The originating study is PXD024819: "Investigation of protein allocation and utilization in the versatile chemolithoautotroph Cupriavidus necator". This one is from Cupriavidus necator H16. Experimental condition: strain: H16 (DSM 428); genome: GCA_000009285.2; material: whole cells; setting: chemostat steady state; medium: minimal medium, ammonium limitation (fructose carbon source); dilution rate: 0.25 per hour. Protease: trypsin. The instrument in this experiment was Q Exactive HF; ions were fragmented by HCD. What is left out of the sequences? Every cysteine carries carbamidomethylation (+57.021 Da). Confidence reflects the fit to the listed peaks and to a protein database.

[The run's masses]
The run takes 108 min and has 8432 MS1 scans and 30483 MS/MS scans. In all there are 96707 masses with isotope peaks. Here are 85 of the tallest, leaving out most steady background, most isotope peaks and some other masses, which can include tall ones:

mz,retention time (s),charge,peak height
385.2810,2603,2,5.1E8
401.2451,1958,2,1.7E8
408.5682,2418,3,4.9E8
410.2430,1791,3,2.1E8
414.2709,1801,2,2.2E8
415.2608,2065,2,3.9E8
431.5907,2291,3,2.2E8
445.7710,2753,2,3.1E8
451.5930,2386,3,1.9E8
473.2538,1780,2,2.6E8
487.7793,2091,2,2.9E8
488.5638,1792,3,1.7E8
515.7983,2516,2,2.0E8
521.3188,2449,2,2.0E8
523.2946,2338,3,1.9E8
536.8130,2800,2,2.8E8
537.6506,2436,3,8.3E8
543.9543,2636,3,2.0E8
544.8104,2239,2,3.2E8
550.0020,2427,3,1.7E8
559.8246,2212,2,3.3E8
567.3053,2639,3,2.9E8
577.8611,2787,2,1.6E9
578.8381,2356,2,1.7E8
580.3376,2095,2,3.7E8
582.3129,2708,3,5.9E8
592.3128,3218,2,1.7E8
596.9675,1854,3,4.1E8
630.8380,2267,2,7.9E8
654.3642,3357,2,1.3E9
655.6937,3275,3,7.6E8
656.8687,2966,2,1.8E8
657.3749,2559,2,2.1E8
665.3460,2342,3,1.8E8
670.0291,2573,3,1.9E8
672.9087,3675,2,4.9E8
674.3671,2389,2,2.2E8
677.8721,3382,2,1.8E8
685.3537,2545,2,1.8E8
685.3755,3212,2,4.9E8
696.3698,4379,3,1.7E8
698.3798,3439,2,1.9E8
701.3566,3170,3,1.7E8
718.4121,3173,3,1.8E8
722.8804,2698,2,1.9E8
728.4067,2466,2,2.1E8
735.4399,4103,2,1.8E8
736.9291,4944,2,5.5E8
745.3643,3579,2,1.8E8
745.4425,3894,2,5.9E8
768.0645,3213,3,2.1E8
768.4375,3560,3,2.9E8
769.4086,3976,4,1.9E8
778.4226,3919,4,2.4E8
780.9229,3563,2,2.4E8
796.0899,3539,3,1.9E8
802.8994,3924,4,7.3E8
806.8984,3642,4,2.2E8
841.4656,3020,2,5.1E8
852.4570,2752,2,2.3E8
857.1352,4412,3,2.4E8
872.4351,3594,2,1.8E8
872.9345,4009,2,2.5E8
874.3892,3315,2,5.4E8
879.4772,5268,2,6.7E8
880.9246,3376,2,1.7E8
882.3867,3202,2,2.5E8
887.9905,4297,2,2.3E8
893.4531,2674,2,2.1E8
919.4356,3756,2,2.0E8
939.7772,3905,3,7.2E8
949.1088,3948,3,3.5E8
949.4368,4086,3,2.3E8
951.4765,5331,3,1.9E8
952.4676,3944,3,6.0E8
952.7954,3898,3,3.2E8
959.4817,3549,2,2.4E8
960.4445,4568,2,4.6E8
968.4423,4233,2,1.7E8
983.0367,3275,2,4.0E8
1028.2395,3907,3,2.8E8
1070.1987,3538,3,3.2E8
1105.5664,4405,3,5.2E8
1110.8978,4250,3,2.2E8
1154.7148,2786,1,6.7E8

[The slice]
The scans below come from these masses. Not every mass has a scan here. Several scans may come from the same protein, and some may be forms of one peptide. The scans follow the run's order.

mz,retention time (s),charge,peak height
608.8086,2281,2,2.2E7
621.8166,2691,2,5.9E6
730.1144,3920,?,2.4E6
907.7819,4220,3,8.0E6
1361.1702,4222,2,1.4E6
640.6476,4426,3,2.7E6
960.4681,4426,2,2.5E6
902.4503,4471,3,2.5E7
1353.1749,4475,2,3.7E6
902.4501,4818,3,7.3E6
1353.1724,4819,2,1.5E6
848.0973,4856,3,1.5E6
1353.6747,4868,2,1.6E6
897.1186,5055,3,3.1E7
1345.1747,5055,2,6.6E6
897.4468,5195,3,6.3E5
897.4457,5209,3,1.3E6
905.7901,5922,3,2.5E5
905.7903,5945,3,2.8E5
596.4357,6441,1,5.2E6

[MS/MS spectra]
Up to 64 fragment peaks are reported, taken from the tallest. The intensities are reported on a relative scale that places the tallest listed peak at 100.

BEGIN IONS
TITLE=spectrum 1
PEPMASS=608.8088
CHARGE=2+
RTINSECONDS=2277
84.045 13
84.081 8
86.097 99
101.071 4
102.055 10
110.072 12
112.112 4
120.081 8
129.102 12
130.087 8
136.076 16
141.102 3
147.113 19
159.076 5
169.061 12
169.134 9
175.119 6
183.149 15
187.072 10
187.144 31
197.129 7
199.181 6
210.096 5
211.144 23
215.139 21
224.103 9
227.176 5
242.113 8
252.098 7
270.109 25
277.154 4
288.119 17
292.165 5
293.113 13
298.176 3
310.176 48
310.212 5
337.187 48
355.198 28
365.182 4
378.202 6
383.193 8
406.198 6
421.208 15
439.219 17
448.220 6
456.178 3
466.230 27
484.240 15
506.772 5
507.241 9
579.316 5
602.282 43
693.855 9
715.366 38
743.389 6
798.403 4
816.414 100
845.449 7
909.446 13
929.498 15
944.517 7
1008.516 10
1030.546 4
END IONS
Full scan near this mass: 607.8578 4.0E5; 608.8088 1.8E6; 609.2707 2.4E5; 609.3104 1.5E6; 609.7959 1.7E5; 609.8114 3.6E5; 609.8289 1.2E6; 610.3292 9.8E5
Call: EGTITLYEYK
Estimated confidence: confident, 99%
Also possible: none close
Source protein: ABC-type transporter, periplasmic component: HAAT family (livK2, Q0K7B6)
Peak annotations:
ion	m/z
y6	816.414
immonium L/I	86.097
y2	310.176
y4	602.282
y5	715.366
int TI-CO	187.144
b3-H2O	270.109
int TI	215.139
y1	147.113
b3	288.119
y3	439.219
immonium Y	136.076
y3-H2O	421.208
y7	929.498
b5-H2O	484.240
immonium E-H2O	84.045
int YE	293.113
y1-H2O	129.102
b2-H2O	169.061
b2	187.072
a1	102.055
b4-H2O	383.193
y1-NH3	130.087
immonium K-NH3	84.081
int TI-H2O	197.129
int LYE	406.198
int TLY	378.202
y8-H2O^2	506.772
a2	159.076
y2-H2O	292.165
y8	1030.546
int LY	277.154
y6-H2O	798.403
int YEY	456.178

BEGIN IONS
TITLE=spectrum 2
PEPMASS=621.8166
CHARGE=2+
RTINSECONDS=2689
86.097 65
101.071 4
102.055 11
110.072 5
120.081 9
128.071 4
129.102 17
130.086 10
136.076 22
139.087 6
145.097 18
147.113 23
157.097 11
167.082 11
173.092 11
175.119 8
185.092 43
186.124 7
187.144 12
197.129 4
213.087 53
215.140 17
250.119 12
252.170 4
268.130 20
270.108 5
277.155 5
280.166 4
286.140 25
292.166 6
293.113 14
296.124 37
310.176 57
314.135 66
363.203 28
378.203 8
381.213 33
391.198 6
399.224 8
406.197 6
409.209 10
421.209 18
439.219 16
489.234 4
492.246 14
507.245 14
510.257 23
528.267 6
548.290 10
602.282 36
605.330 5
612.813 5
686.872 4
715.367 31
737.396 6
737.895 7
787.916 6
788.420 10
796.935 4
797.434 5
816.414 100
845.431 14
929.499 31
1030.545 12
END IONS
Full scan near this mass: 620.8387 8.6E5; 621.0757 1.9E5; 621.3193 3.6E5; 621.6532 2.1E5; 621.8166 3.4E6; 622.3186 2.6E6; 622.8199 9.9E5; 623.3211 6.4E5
Relative to scan 1, the neutral mass is about 26.02 Da heavier. The peaks in common include that scan's y1, y2, y3, y4, y5, y6, y7 and y8. Shifted by that mass: scan 1's b2 to 213.087, b3 to 314.135.
Call: [+26.0157]-EGTITLYEYK
Estimated confidence: fairly confident, 90%
Also possible: none close
Source protein: ABC-type transporter, periplasmic component: HAAT family (livK2, Q0K7B6)
Peak annotations:
ion	m/z
y6	816.414
b3	314.135
immonium L/I	86.097
y2	310.176
b2	213.087
a2	185.092
b3-H2O	296.124
y4	602.282
y5	715.367
y7	929.499
a3	286.140
b5-H2O	510.257
y1	147.113
immonium Y	136.076
y3-H2O	421.209
y1-H2O	129.102
int TI	215.140
y3	439.219
int TLYE	507.245
int YE	293.113
int TI-CO	187.144
y8	1030.545
immonium E	102.055
y1-NH3	130.086
b4-H2O	409.209
int TLY	378.203
b5	528.267
y2-H2O	292.166
int LYE	406.197
prec-H2O^2	612.813
int LY	277.155
int TI-H2O	197.129
a1	128.071

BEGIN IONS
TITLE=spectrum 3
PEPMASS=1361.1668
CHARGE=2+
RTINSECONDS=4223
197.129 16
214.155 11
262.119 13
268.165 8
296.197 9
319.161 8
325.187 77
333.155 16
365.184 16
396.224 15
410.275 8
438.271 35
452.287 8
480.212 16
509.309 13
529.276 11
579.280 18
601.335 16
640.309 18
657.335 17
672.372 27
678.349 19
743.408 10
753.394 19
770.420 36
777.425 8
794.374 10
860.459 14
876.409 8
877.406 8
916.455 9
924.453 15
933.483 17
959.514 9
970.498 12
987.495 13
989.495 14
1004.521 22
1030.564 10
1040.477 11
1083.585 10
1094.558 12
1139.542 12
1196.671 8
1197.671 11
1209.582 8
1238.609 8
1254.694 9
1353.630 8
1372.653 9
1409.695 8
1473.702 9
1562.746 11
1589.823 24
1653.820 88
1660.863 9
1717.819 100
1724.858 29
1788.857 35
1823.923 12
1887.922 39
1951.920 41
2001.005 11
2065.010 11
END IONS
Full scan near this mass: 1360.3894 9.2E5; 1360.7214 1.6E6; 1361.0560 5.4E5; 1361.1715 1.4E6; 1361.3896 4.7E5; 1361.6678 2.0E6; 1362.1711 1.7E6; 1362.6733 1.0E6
Call: FNAPVQIYAPFTYDAVM[+15.9949]VVVDAM[+15.9949]K
Estimated confidence: confident, 99%
Also possible: none close
Source protein: ABC-type transporter, periplasmic component: HAAT family (livK2, Q0K7B6)
Peak annotations:
ion	m/z
y15	1717.819
y15-CH4SO	1653.820
int PVQ	325.187
y17	1951.920
y17-CH4SO	1887.922
b7	770.420
int PVQI	438.271
y16	1788.857
y16-CH4SO	1724.858
int PVQIYA	672.372
b9	1004.521
b7-NH3	753.394
y6	678.349
y5	579.280
b6-NH3	640.309
b8	933.483
b6	657.335
y3	365.184
int PV	197.129
y4	480.212
int PVQIY	601.335
b3	333.155
int APVQ	396.224
y8	924.453
y8-CH4SO	860.459
b9-NH3	987.495
b2	262.119
y10	1094.558
b5	529.276
y18	2065.010
y18-CH4SO	2001.005
y10-CH4SO	1030.564
b8-NH3	916.455
y13	1473.702
y12	1372.653
y11	1209.582
int APV	268.165
y7	777.425
y13-CH4SO	1409.695

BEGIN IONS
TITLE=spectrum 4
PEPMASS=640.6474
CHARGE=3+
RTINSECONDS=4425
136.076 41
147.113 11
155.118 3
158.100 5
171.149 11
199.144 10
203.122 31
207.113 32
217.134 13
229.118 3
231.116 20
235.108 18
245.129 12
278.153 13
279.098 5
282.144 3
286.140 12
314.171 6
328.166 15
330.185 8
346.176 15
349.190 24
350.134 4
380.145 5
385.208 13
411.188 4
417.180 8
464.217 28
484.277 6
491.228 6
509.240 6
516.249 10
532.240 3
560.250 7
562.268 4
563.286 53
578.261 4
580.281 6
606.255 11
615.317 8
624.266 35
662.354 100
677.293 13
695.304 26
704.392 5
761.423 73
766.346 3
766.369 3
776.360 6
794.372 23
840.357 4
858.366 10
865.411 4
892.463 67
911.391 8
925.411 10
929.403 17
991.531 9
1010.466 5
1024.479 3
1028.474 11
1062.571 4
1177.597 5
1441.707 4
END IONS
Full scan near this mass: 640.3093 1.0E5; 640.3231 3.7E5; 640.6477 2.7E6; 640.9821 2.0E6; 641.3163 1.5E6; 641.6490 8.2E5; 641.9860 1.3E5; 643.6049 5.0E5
Call: YAPFTYDAVMVVVDAMK
Estimated confidence: confident, 99%
Also possible: none close
Source protein: ABC-type transporter, periplasmic component: HAAT family (livK2, Q0K7B6)
Peak annotations:
ion	m/z
y6	662.354
y7	761.423
y8	892.463
y5	563.286
immonium Y	136.076
int PFTYD	624.266
a2	207.113
int VM-CO	203.122
y4	464.217
int PFTYDA	695.304
y3	349.190
int VM	231.116
b2	235.108
b8	929.403
int PFT	346.176
int PFT-H2O	328.166
int VVDA	385.208
int PF-CO	217.134
y2	278.153
int DAV	286.140
int PF	245.129
int VV-CO	171.149
b9	1028.474
y1	147.113
int VV	199.144
b7	858.366
y9	991.531
int VMV	330.185
b8-H2O	911.391
int DAVM	417.180
b5	580.281
int VVD	314.171
int PFTY	509.240
int YD	279.098
y11	1177.597
int TYD	380.145
b9-H2O	1010.466
int YDA	350.134
y13	1441.707
y10	1062.571
b7-H2O	840.357
b5-H2O	562.268
y5^2	282.144

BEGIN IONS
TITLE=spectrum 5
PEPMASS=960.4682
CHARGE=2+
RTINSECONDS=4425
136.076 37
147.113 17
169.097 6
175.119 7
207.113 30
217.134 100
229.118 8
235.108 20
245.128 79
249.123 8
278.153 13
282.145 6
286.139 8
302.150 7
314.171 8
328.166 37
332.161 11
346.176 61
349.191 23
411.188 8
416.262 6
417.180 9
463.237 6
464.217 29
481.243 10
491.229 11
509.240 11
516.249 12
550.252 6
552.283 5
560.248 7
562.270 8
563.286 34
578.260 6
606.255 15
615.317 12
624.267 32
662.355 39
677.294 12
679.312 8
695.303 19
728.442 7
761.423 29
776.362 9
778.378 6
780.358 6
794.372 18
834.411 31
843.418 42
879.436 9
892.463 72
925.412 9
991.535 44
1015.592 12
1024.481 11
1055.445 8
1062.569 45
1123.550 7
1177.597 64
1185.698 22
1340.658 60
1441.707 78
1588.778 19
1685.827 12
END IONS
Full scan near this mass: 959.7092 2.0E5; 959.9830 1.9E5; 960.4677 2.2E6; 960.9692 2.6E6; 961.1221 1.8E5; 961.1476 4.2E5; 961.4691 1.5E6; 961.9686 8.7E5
Same neutral mass as scan 4, at another charge and at about the same time. Shared peaks include that scan's y5, y6, y7, y8, y9, y10, y11 and y13.
Call: YAPFTYDAVMVVVDAMK
Estimated confidence: confident, 99%
Also possible: none close
Source protein: ABC-type transporter, periplasmic component: HAAT family (livK2, Q0K7B6)
Peak annotations:
ion	m/z
int PF-CO	217.134
int PF	245.128
y13	1441.707
y8	892.463
y11	1177.597
int PFT	346.176
y12	1340.658
y10	1062.569
y9	991.535
y15^2	843.418
y6	662.355
int PFT-H2O	328.166
immonium Y	136.076
y5	563.286
int PFTYD	624.267
y15-H2O^2	834.411
a2	207.113
y7	761.423
y4	464.217
y3	349.191
b2	235.108
int PFTYDA	695.303
y14	1588.778
y1	147.113
y2	278.153
y15	1685.827
int PFTY	509.240
b3	332.161
int DAVM	417.180
int FT	249.123
b5-H2O	562.270
int DAV	286.139
int VVD	314.171
int AP	169.097

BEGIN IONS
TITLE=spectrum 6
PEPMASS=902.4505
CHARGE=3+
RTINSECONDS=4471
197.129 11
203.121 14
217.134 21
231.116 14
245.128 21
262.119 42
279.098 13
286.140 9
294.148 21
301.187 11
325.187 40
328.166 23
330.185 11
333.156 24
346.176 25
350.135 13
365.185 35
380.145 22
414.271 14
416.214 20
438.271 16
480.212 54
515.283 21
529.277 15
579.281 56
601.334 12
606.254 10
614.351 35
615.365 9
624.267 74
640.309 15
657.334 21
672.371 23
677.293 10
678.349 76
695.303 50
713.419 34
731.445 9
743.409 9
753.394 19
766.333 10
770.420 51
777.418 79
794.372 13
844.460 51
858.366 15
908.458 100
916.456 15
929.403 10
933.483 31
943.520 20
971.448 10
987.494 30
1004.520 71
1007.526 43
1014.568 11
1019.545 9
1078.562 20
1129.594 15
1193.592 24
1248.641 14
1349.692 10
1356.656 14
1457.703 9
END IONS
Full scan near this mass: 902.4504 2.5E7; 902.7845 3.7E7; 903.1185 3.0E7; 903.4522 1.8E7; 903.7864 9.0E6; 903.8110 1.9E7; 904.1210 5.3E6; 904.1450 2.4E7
Against scan 3, the neutral mass is about 15.99 Da lighter. The peaks in common include scan 3's b7, b8, b9, y3, y4, y5, y6 and y7. Moved by the same mass: scan 3's y8 to 908.458, y10 to 1078.562, y11 to 1193.592, y12 to 1356.656, y13 to 1457.703.
Call: FNAPVQIYAPFTYDAVMVVVDAM[+15.9949]K
Estimated confidence: confident, 99%
Also possible: none close
Source protein: ABC-type transporter, periplasmic component: HAAT family (livK2, Q0K7B6)
Peak annotations:
ion	m/z
y8	908.458
y7	777.418
y6	678.349
int PFTYD	624.267
b9	1004.520
y5	579.281
y4	480.212
b7	770.420
y8-CH4SO	844.460
int PFTYDA	695.303
y9	1007.526
b2	262.119
int PVQ	325.187
y3	365.185
y6-CH4SO	614.351
y7-CH4SO	713.419
b8	933.483
b9-NH3	987.494
int PFT	346.176
y11	1193.592
b3	333.156
int PFT-H2O	328.166
int PVQIYA	672.371
int TYD	380.145
y5-CH4SO	515.283
b6	657.334
y2	294.148
int PF-CO	217.134
int PF	245.128
y10	1078.562
y4-CH4SO	416.214
b7-NH3	753.394
int PVQI	438.271
b8-NH3	916.456
y11-CH4SO	1129.594
b5	529.277
b6-NH3	640.309
int VM-CO	203.121
int VM	231.116
y12	1356.656
b11	1248.641
int YD	279.098
y14-NH3^2	794.372
int YDA	350.135
int PVQIY	601.334
y3-CH4SO	301.187
y10-CH4SO	1014.568
int VMV	330.185
int PV	197.129
b12	1349.692
y13	1457.703
int DAV	286.140

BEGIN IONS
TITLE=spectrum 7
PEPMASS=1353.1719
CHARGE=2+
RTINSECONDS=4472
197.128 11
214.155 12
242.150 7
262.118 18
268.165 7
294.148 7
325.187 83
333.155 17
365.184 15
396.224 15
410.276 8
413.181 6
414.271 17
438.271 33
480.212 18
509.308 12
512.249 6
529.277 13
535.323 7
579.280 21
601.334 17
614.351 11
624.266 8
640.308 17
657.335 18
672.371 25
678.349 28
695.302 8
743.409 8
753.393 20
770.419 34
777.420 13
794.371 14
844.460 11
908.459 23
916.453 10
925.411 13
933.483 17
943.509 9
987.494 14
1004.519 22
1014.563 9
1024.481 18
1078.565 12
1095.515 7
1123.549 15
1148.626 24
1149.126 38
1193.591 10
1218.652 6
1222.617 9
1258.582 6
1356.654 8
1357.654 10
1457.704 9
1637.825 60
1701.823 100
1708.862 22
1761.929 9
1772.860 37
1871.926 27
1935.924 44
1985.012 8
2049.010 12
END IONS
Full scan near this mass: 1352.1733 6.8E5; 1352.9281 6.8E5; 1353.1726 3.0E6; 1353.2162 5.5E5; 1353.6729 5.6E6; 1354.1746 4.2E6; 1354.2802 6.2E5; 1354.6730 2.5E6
The same neutral mass as scan 6, in a different charge state and at about the same time. Recurring here: that scan's y5, y6, y7, y8, y10, y11, y12 and y13.
Call: FNAPVQIYAPFTYDAVMVVVDAM[+15.9949]K
Estimated confidence: confident, 98%
Also possible: none close
Source protein: ABC-type transporter, periplasmic component: HAAT family (livK2, Q0K7B6)
Peak annotations:
ion	m/z
y15	1701.823
int PVQ	325.187
y15-CH4SO	1637.825
y17	1935.924
y16	1772.860
b7	770.419
int PVQI	438.271
y6	678.349
y17-CH4SO	1871.926
int PVQIYA	672.371
y8	908.459
b9	1004.519
y16-CH4SO	1708.862
y5	579.280
b7-NH3	753.393
b2	262.118
y4	480.212
b6	657.335
b3	333.155
b6-NH3	640.308
b8	933.483
int PVQIY	601.334
y3	365.184
int APVQ	396.224
y14-NH3^2	794.371
b9-NH3	987.494
b5	529.277
y7	777.420
int QI-CO	214.155
y18	2049.010
y10	1078.565
y6-CH4SO	614.351
y8-CH4SO	844.460
int PV	197.128
y12 13C	1357.654
b8-NH3	916.453
y11	1193.591
y13	1457.704
y10-CH4SO	1014.563
y22^2	1222.617
int PFTYDA	695.302
y18-CH4SO	1985.012
y12	1356.654
int PFTYD	624.266
y2	294.148
int QI	242.150
int APV	268.165
b4-NH3	413.181
b5-NH3	512.249

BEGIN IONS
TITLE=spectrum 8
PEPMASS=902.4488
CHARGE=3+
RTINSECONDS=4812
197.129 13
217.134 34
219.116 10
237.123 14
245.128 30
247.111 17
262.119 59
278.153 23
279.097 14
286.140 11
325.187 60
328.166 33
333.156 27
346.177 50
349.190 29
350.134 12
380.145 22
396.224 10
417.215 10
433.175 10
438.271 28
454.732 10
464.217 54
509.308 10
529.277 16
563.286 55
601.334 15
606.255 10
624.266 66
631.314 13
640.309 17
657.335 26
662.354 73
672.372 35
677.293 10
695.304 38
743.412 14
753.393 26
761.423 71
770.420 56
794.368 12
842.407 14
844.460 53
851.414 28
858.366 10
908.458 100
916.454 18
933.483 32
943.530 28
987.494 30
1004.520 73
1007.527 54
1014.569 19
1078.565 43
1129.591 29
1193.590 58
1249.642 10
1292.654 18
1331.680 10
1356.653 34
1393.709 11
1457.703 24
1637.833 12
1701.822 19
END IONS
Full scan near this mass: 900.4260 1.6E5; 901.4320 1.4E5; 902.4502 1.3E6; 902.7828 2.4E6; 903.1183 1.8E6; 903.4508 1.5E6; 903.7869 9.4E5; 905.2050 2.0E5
Same neutral mass as scan 7, at another charge, but 6 min later. A modification may sit on another residue here, which would move the fragments between the two sites. Recurring here: scan 7's b8, b9, y8, y10, y11, y12, y13 and y15.
Call: FNAPVQIYAPFTYDAVM[+15.9949]VVVDAMK
Estimated confidence: confident, 99%
Also possible: none close
Source protein: ABC-type transporter, periplasmic component: HAAT family (livK2, Q0K7B6)
Peak annotations:
ion	m/z
y8	908.458
y6	662.354
b9	1004.520
y7	761.423
int PFTYD	624.266
int PVQ	325.187
b2	262.119
y11	1193.590
b7	770.420
y5	563.286
y4	464.217
y9	1007.527
y8-CH4SO	844.460
int PFT	346.177
y10	1078.565
int PFTYDA	695.304
int PVQIYA	672.372
int PF-CO	217.134
y12	1356.653
int PFT-H2O	328.166
b8	933.483
b9-NH3	987.494
int PF	245.128
y11-CH4SO	1129.591
y3	349.190
y9-CH4SO	943.530
y15^2	851.414
int PVQI	438.271
b3	333.156
b7-NH3	753.393
b6	657.335
y13	1457.703
y2	278.153
int TYD	380.145
y10-CH4SO	1014.569
y15	1701.822
b8-NH3	916.454
y12-CH4SO	1292.654
b6-NH3	640.309
int VM[+15.9949]	247.111
b5	529.277
int PVQIY	601.334
y7-H2O	743.412
int YD	279.097
y15-H2O^2	842.407
int PV	197.129
int YDA	350.134
y14-NH3^2	794.368
y15-CH4SO	1637.833
int DAV	286.140
y13-CH4SO	1393.709
y8^2	454.732
int APVQ	396.224
int APFT	417.215
int VM[+15.9949]-CO	219.116
b12-H2O	1331.680
int DAVM[+15.9949]	433.175

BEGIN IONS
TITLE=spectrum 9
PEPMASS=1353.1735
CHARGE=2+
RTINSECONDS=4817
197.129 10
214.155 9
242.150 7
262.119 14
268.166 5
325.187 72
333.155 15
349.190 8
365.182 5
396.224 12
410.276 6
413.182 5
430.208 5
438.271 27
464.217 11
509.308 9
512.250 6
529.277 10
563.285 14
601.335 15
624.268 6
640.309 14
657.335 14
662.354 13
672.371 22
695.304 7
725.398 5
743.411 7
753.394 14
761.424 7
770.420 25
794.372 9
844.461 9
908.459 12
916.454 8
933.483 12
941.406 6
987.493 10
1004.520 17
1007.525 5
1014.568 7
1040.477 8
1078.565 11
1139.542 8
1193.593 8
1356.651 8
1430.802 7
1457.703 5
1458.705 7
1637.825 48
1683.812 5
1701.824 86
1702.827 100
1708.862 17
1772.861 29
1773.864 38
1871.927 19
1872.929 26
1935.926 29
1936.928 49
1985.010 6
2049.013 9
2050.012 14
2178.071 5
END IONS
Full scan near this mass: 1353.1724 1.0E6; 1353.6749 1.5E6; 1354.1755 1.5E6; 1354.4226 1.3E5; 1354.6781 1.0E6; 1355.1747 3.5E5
Same neutral mass as scan 6, at another charge, but 6 min later. A modification may sit on another residue here, which would move the fragments between the two sites. Recurring here: that scan's b8, b9, y8, y9, y10, y11, y12 and y13.
Call: FNAPVQIYAPFTYDAVM[+15.9949]VVVDAMK
Estimated confidence: confident, 98%
Also possible: none close
Source protein: ABC-type transporter, periplasmic component: HAAT family (livK2, Q0K7B6)
Peak annotations:
ion	m/z
y15 13C	1702.827
y15	1701.824
int PVQ	325.187
y17 13C	1936.928
y15-CH4SO	1637.825
y16 13C	1773.864
y17	1935.926
y16	1772.861
int PVQI	438.271
y17-CH4SO 13C	1872.929
b7	770.420
int PVQIYA	672.371
y17-CH4SO	1871.927
y16-CH4SO	1708.862
b9	1004.520
b3	333.155
int PVQIY	601.335
b7-NH3	753.394
b6	657.335
b2	262.119
y5	563.285
b6-NH3	640.309
y18 13C	2050.012
y6	662.354
y8	908.459
b8	933.483
int APVQ	396.224
y10	1078.565
y4	464.217
int PV	197.129
b9-NH3	987.493
b5	529.277
y18	2049.013
int QI-CO	214.155
y14-NH3^2	794.372
y8-CH4SO	844.461
y11	1193.593
y3	349.190
b8-NH3	916.454
y12	1356.651
y10-CH4SO	1014.568
y7	761.424
y7-H2O	743.411
int PFTYDA	695.304
y13 13C	1458.705
int QI	242.150
b5-NH3	512.250
int PFTYD	624.268
y18-CH4SO	1985.010
b4-NH3	413.182
y15-H2O	1683.812
y13	1457.703
y9	1007.525
int APV	268.166
b4	430.208

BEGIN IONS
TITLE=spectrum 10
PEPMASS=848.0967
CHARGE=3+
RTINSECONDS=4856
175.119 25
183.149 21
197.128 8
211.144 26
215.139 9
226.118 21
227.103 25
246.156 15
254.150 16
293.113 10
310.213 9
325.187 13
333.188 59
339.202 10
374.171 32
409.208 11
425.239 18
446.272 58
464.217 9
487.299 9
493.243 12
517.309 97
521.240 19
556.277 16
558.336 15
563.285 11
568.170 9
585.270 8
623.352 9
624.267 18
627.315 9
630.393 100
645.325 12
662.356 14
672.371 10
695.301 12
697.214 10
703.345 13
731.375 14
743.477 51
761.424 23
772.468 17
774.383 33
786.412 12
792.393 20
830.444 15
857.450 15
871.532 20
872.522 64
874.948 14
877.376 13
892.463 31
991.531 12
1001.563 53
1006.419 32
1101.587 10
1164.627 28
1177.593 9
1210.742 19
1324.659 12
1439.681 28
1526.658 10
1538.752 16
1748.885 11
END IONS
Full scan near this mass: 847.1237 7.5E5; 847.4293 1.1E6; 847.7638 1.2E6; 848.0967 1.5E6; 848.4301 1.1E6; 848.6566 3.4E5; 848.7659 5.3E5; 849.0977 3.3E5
Against scan 5, this peptide measures about 622.35 Da heavier. The peaks in common include that scan's y4, y5, y6, y7, y8, y9 and y11. Shifted by that mass: that scan's b2 to 857.450 (b8 here).
Call: NAPVQIYAPFTYDAVMVVVDAMK
Estimated confidence: fairly confident, 90%
Also possible: none close
Source protein: ABC-type transporter, periplasmic component: HAAT family (livK2, Q0K7B6)
Peak annotations:
ion	m/z
y8	892.463
y7	761.424
b8	857.450
y6	662.356
b5-NH3	493.243
y6-NH3	645.325
b7	786.412
y9	991.531
y5	563.285
b10	1101.587
y11	1177.593
b6	623.352
y4	464.217

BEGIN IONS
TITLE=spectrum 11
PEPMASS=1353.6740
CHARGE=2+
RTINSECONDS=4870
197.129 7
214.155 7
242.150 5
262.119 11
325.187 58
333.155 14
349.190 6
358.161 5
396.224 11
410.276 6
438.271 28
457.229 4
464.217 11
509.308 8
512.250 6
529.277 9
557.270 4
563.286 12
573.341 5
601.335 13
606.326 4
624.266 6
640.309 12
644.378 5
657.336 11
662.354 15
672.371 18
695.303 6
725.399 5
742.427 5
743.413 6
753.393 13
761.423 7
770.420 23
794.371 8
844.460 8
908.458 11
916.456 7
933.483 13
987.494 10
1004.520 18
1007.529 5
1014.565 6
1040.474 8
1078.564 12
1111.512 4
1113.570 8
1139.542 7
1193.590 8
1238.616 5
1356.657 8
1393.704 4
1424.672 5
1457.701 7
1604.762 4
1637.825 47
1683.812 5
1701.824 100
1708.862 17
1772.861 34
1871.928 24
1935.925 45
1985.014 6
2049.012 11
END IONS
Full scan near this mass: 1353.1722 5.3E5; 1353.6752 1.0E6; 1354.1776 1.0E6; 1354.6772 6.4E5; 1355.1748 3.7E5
Call: FNAPVQIYAPFTYDAVM[+15.9949]VVVDAMK via the M+1 peak
Estimated confidence: confident, 99%
Also possible: none close
Source protein: ABC-type transporter, periplasmic component: HAAT family (livK2, Q0K7B6)
Peak annotations:
ion	m/z
y15	1701.824
int PVQ	325.187
y15-CH4SO	1637.825
y17	1935.925
y16	1772.861
int PVQI	438.271
y17-CH4SO	1871.928
b7	770.420
int PVQIYA	672.371
b9	1004.520
y16-CH4SO	1708.862
y6	662.354
b3	333.155
b7-NH3	753.393
int PVQIY	601.335
b8	933.483
y10	1078.564
y5	563.286
b6-NH3	640.309
b2	262.119
b6	657.336
y18	2049.012
y8	908.458
int APVQ	396.224
y4	464.217
b9-NH3	987.494
b5	529.277
y12	1356.657
y8-CH4SO	844.460
y14-NH3^2	794.371
y11	1193.590
int QI-CO	214.155
y7	761.423
b8-NH3	916.456
y13	1457.701
int PV	197.129
y3	349.190
int PFTYDA	695.303
y18-CH4SO	1985.014
y10-CH4SO	1014.565
b5-NH3	512.250
int PFTYD	624.266
y7-H2O	743.413
y15-H2O	1683.812
int QI	242.150
a7	742.427
y9	1007.529
y14	1604.762
y13-CH4SO	1393.704

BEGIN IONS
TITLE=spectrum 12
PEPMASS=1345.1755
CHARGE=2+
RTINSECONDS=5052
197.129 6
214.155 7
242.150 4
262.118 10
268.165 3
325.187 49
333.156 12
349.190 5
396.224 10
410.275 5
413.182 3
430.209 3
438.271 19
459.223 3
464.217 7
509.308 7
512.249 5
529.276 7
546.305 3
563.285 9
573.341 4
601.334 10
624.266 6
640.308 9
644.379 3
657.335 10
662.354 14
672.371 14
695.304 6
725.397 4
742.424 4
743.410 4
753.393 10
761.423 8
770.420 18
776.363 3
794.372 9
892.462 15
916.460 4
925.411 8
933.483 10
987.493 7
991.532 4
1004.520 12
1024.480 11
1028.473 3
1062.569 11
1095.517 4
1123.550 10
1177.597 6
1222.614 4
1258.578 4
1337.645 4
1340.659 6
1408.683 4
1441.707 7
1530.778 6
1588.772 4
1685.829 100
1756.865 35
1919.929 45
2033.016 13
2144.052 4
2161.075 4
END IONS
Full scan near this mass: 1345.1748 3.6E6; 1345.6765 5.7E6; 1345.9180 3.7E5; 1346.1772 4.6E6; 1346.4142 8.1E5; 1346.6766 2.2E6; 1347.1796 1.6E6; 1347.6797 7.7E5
Relative to scan 8, the neutral mass is about 15.99 Da lighter. The peaks in common include scan 8's b7, b8, b9, y3, y4, y5, y6 and y7. Shifted by that mass: scan 8's y8 to 892.462, y9 to 991.532, y10 to 1062.569, y11 to 1177.597, y12 to 1340.659.
Call: FNAPVQIYAPFTYDAVMVVVDAMK
Estimated confidence: confident, 99%
Also possible: none close
Source protein: ABC-type transporter, periplasmic component: HAAT family (livK2, Q0K7B6)
Peak annotations:
ion	m/z
y15	1685.829
int PVQ	325.187
y17	1919.929
y16	1756.865
int PVQI	438.271
b7	770.420
y8	892.462
int PVQIYA	672.371
y6	662.354
y18	2033.016
b3	333.156
b9	1004.520
y10	1062.569
b2	262.118
b8	933.483
b6	657.335
b7-NH3	753.393
int PVQIY	601.334
int APVQ	396.224
y5	563.285
b6-NH3	640.308
y7	761.423
int QI-CO	214.155
y13	1441.707
b9-NH3	987.493
y4	464.217
b5	529.276
int PV	197.129
y12	1340.659
y11	1177.597
int PFTYD	624.266
int PFTYDA	695.304
b5-NH3	512.249
y3	349.190
y9	991.532
y14	1588.772
b8-NH3	916.460
y19	2161.075
y7-H2O	743.410
a7	742.424
y19-NH3	2144.052
int QI	242.150
b4-NH3	413.182
b4	430.209
int APV	268.165

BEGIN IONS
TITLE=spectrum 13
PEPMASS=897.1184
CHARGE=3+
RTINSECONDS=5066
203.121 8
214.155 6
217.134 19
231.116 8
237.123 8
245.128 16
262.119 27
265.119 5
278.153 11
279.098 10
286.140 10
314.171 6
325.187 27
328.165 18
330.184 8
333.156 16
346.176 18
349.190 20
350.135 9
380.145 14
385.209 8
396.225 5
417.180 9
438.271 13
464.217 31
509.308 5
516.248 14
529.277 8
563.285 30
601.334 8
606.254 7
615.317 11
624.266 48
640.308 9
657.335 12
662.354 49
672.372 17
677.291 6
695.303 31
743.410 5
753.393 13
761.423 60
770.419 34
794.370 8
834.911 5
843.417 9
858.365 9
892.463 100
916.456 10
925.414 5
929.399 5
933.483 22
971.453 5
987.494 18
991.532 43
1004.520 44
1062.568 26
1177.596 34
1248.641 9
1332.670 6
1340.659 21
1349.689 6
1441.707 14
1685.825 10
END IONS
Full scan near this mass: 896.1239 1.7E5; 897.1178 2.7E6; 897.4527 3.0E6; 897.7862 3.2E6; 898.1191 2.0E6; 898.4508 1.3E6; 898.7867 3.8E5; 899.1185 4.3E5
Same neutral mass as scan 12, at another charge and at about the same time. The peaks in common include scan 12's y7, y8, y9, y10, y11, y12, y13 and y15.
Call: FNAPVQIYAPFTYDAVMVVVDAMK
Estimated confidence: confident, 99%
Also possible: none close
Source protein: ABC-type transporter, periplasmic component: HAAT family (livK2, Q0K7B6)
Peak annotations:
ion	m/z
y8	892.463
y7	761.423
y6	662.354
int PFTYD	624.266
b9	1004.520
y9	991.532
y11	1177.596
b7	770.419
y4	464.217
int PFTYDA	695.303
y5	563.285
b2	262.119
int PVQ	325.187
y10	1062.568
b8	933.483
y12	1340.659
y3	349.190
int PF-CO	217.134
b9-NH3	987.494
int PFT	346.176
int PFT-H2O	328.165
int PVQIYA	672.372
b3	333.156
int PF	245.128
y13	1441.707
int TYD	380.145
b7-NH3	753.393
int PVQI	438.271
b6	657.335
y2	278.153
int DAV	286.140
int YD	279.098
b8-NH3	916.456
y15	1685.825
y15^2	843.417
int DAVM	417.180
b11	1248.641
b6-NH3	640.308
int YDA	350.135
int VM	231.116
int VMV	330.184
b5	529.277
int VVDA	385.209
int PVQIY	601.334
int TY-CO	237.123
int VM-CO	203.121
b12	1349.689
b12-NH3	1332.670
int VVD	314.171
int APVQ	396.225
y7-H2O	743.410
y15-NH3^2	834.911
int TY	265.119

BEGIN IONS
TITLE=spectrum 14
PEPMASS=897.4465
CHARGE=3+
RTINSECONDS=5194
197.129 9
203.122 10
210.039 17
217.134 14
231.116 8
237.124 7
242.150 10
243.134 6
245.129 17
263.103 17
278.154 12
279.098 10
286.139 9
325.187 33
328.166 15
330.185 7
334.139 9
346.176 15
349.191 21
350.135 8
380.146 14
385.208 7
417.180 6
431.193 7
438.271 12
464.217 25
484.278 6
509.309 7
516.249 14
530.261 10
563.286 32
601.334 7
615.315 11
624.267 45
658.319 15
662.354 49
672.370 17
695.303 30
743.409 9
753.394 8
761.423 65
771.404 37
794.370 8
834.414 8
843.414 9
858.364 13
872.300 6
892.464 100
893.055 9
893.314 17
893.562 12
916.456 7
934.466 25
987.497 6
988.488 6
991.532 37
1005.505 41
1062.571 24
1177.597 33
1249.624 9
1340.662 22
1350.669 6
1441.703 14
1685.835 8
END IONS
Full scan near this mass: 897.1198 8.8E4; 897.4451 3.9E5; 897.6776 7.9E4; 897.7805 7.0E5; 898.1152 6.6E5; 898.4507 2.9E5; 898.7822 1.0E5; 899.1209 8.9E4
Relative to scan 12, this peptide measures about 0.98 Da heavier. Shared peaks include scan 12's y7, y8, y9, y10, y11, y12, y13 and y15. Moved by the same mass: scan 12's b2 to 263.103, b3 to 334.139, b4 to 431.193, b5 to 530.261, b6 to 658.319.
Call: FN[+0.9840]APVQIYAPFTYDAVMVVVDAMK
Estimated confidence: confident, 98%
Also possible: none close
Source protein: ABC-type transporter, periplasmic component: HAAT family (livK2, Q0K7B6)
Peak annotations:
ion	m/z
y8	892.464
y7	761.423
y6	662.354
int PFTYD	624.267
b9	1005.505
y9	991.532
b7	771.404
int PVQ	325.187
y11	1177.597
y5	563.286
int PFTYDA	695.303
b8	934.466
y4	464.217
y10	1062.571
y12	1340.662
y3	349.191
int PF	245.129
b2	263.103
int PVQIYA	672.370
int PFT	346.176
int PFT-H2O	328.166
b6	658.319
int TYD	380.146
int PF-CO	217.134
y13	1441.703
int PVQI	438.271
y2	278.154
int YD	279.098
int QI	242.150
int VM-CO	203.122
b5	530.261
b3	334.139
b11	1249.624
int DAV	286.139
y15^2	843.414
int PV	197.129
y7-H2O	743.409
y15	1685.835
int YDA	350.135
y15-H2O^2	834.414
int VM	231.116
b7-H2O	753.394
int VVDA	385.208
int PVQIY	601.334
int VMV	330.185
b4	431.193
b8-H2O	916.456
b12	1350.669
b9-H2O	987.497
int DAVM	417.180

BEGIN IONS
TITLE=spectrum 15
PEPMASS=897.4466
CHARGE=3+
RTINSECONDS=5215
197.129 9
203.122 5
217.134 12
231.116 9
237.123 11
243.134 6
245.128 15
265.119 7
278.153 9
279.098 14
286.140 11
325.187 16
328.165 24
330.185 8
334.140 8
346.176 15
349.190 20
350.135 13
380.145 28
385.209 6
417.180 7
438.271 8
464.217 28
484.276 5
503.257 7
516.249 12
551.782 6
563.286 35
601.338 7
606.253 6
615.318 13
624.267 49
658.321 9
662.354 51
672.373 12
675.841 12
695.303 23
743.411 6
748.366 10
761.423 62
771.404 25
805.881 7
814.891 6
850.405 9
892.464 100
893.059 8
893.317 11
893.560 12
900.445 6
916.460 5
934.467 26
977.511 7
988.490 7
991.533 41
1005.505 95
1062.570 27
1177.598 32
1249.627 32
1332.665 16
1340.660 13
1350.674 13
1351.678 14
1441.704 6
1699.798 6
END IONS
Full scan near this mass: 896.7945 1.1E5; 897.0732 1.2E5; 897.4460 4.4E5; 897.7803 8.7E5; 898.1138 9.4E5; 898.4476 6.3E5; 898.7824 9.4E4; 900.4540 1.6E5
The same precursor as scan 14 and at about the same time. The peaks in common include scan 14's y6, y7, y8, y9, y10, y11, y12 and y13.
Call: FN[+0.9840]APVQIYAPFTYDAVMVVVDAMK
Estimated confidence: fairly confident, 95%
Also possible: none close
Source protein: ABC-type transporter, periplasmic component: HAAT family (livK2, Q0K7B6)
Peak annotations:
ion	m/z
y8	892.464
b9	1005.505
y7	761.423
y6	662.354
int PFTYD	624.267
y9	991.533
y5	563.286
y11	1177.598
b11	1249.627
y4	464.217
int TYD	380.145
y10	1062.570
b8	934.467
b7	771.404
int PFT-H2O	328.165
int PFTYDA	695.303
y3	349.190
b12-H2O	1332.665
int PVQ	325.187
int PFT	346.176
int PF	245.128
int YD	279.098
b12 13C	1351.678
b12	1350.674
int YDA	350.135
y12	1340.660
int PVQIYA	672.373
int PF-CO	217.134
int TY-CO	237.123
int DAV	286.140
int PV	197.129
int VM	231.116
b6	658.321
y2	278.153
int PVQI	438.271
int VMV	330.185
b3	334.140
int TY	265.119
a9	977.511
int DAVM	417.180
int PVQIY	601.338
b15	1699.798
int VVDA	385.209
y7-H2O	743.411
y13	1441.704
b8-H2O	916.460
int VM-CO	203.122

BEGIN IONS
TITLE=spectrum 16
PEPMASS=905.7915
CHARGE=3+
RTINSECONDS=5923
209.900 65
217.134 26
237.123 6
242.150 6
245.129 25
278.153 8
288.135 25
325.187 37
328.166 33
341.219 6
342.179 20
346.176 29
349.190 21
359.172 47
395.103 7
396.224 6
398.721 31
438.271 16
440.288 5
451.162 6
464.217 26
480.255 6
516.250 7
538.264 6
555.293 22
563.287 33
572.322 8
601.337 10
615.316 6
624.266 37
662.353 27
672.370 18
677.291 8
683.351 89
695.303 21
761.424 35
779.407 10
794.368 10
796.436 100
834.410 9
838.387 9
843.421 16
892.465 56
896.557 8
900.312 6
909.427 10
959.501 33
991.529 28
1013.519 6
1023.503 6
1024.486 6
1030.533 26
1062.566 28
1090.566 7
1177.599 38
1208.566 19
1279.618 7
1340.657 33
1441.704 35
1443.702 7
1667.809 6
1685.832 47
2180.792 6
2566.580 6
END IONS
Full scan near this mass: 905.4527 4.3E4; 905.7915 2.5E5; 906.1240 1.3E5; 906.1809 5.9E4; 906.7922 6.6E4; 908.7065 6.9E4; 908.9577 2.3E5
Relative to scan 12, this peptide measures about 26.02 Da heavier. Recurring here: that scan's y7, y8, y9, y10, y11, y12, y13 and y15. Shifted by that mass: scan 12's b2 to 288.135, b3 to 359.172, b5 to 555.293, b6 to 683.351, b7 to 796.436.
Call: [+26.0157]-FNAPVQIYAPFTYDAVMVVVDAMK
Estimated confidence: leaning, 80%
Also possible: something unlisted (doubtful, 20%)
Source protein: ABC-type transporter, periplasmic component: HAAT family (livK2, Q0K7B6), if the peptide is right
Peak annotations:
ion	m/z
b7	796.436
b6	683.351
y8	892.465
y15	1685.832
b3	359.172
y11	1177.599
int PVQ	325.187
int PFTYD	624.266
y13	1441.704
y7	761.424
b8	959.501
y5	563.287
y12	1340.657
int PFT-H2O	328.166
int PFT	346.176
y10	1062.566
y9	991.529
y6	662.353
int PF-CO	217.134
b9	1030.533
y4	464.217
int PF	245.129
b2	288.135
b5	555.293
y3	349.190
int PFTYDA	695.303
int PVQIYA	672.370
y15^2	843.421
int PVQI	438.271
int PVQIY	601.337
b7-NH3	779.407
y15-H2O^2	834.410
y2	278.153
int VQI	341.219
b5-NH3	538.264
int APVQ	396.224
int QI	242.150
b9-NH3	1013.519
y15-H2O	1667.809

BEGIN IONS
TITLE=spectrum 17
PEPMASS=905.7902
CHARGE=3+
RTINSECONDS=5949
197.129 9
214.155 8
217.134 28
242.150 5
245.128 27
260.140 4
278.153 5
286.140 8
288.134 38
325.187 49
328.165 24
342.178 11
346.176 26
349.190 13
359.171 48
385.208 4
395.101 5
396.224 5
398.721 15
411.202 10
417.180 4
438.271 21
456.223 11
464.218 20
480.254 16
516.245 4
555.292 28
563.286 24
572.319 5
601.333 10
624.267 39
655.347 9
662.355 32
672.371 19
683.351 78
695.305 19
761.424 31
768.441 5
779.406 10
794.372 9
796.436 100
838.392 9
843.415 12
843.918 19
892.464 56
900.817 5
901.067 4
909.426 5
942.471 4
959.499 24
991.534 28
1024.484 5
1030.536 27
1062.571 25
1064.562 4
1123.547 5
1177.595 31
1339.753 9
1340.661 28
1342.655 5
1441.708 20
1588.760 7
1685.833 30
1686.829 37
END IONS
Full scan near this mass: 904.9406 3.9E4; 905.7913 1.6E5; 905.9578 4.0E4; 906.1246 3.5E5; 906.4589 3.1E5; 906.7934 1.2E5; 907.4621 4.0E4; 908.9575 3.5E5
Against scan 12, this peptide measures about 26.01 Da heavier. Recurring here: scan 12's y7, y8, y9, y10, y11, y12, y13 and y15. Shifted by that mass: that scan's b2 to 288.134, b3 to 359.171, b4 to 456.223, b5 to 555.292, b6 to 683.351.
Call: [+26.0157]-FNAPVQIYAPFTYDAVMVVVDAMK
Estimated confidence: fairly confident, 85%
Also possible: something unlisted (doubtful, 15%)
Source protein: ABC-type transporter, periplasmic component: HAAT family (livK2, Q0K7B6)
Peak annotations:
ion	m/z
b7	796.436
b6	683.351
y8	892.464
int PVQ	325.187
b3	359.171
int PFTYD	624.267
b2	288.134
y15 13C	1686.829
y6	662.355
y7	761.424
y11	1177.595
y15	1685.833
y9	991.534
y12	1340.661
b5	555.292
int PF-CO	217.134
b9	1030.536
int PF	245.128
int PFT	346.176
y10	1062.571
int PFT-H2O	328.165
y5	563.286
b8	959.499
int PVQI	438.271
y4	464.218
y13	1441.708
y15^2 13C	843.918
int PFTYDA	695.305
int PVQIYA	672.371
y3	349.190
y15^2	843.415
b4	456.223
b7-NH3	779.406
int PVQIY	601.333
int PV	197.129
int QI-CO	214.155
int DAV	286.140
int QI	242.150
y2	278.153
int APVQ	396.224
a7	768.441
b8-NH3	942.471
a2	260.140
int VVDA	385.208
int DAVM	417.180

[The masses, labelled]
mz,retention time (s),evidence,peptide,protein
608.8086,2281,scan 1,EGTITLYEYK,livK2
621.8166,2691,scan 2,[+26.0157]-EGTITLYEYK,livK2
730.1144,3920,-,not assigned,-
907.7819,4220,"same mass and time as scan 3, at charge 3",FNAPVQIYAPFTYDAVM[+15.9949]VVVDAM[+15.9949]K,livK2
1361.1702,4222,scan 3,FNAPVQIYAPFTYDAVM[+15.9949]VVVDAM[+15.9949]K,livK2
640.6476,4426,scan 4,YAPFTYDAVMVVVDAMK,livK2
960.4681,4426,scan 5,YAPFTYDAVMVVVDAMK,livK2
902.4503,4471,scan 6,FNAPVQIYAPFTYDAVMVVVDAM[+15.9949]K,livK2
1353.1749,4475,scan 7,FNAPVQIYAPFTYDAVMVVVDAM[+15.9949]K,livK2
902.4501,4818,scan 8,FNAPVQIYAPFTYDAVM[+15.9949]VVVDAMK,livK2
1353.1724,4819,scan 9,FNAPVQIYAPFTYDAVM[+15.9949]VVVDAMK,livK2
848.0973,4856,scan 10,NAPVQIYAPFTYDAVMVVVDAMK,livK2
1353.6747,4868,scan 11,FNAPVQIYAPFTYDAVM[+15.9949]VVVDAMK via the M+1 peak,livK2
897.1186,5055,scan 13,FNAPVQIYAPFTYDAVMVVVDAMK,livK2
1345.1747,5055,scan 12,FNAPVQIYAPFTYDAVMVVVDAMK,livK2
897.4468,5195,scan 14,FN[+0.9840]APVQIYAPFTYDAVMVVVDAMK,livK2
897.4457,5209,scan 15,FN[+0.9840]APVQIYAPFTYDAVMVVVDAMK,livK2
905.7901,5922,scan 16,[+26.0157]-FNAPVQIYAPFTYDAVMVVVDAMK (uncertain),"livK2, if the peptide is right"
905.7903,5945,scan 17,[+26.0157]-FNAPVQIYAPFTYDAVMVVVDAMK,livK2
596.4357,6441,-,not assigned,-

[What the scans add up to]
- Scans 1, 2, 3, 4, 5, 6, 7, 8, 9, 10, 11, 12, 13, 14, 15 and 17: 4 peptides of ABC-type transporter, periplasmic component: HAAT family (livK2, Q0K7B6). These scans cover residues 320-343 and 379-388 of its 400 residues. Scan 16 may belong here too.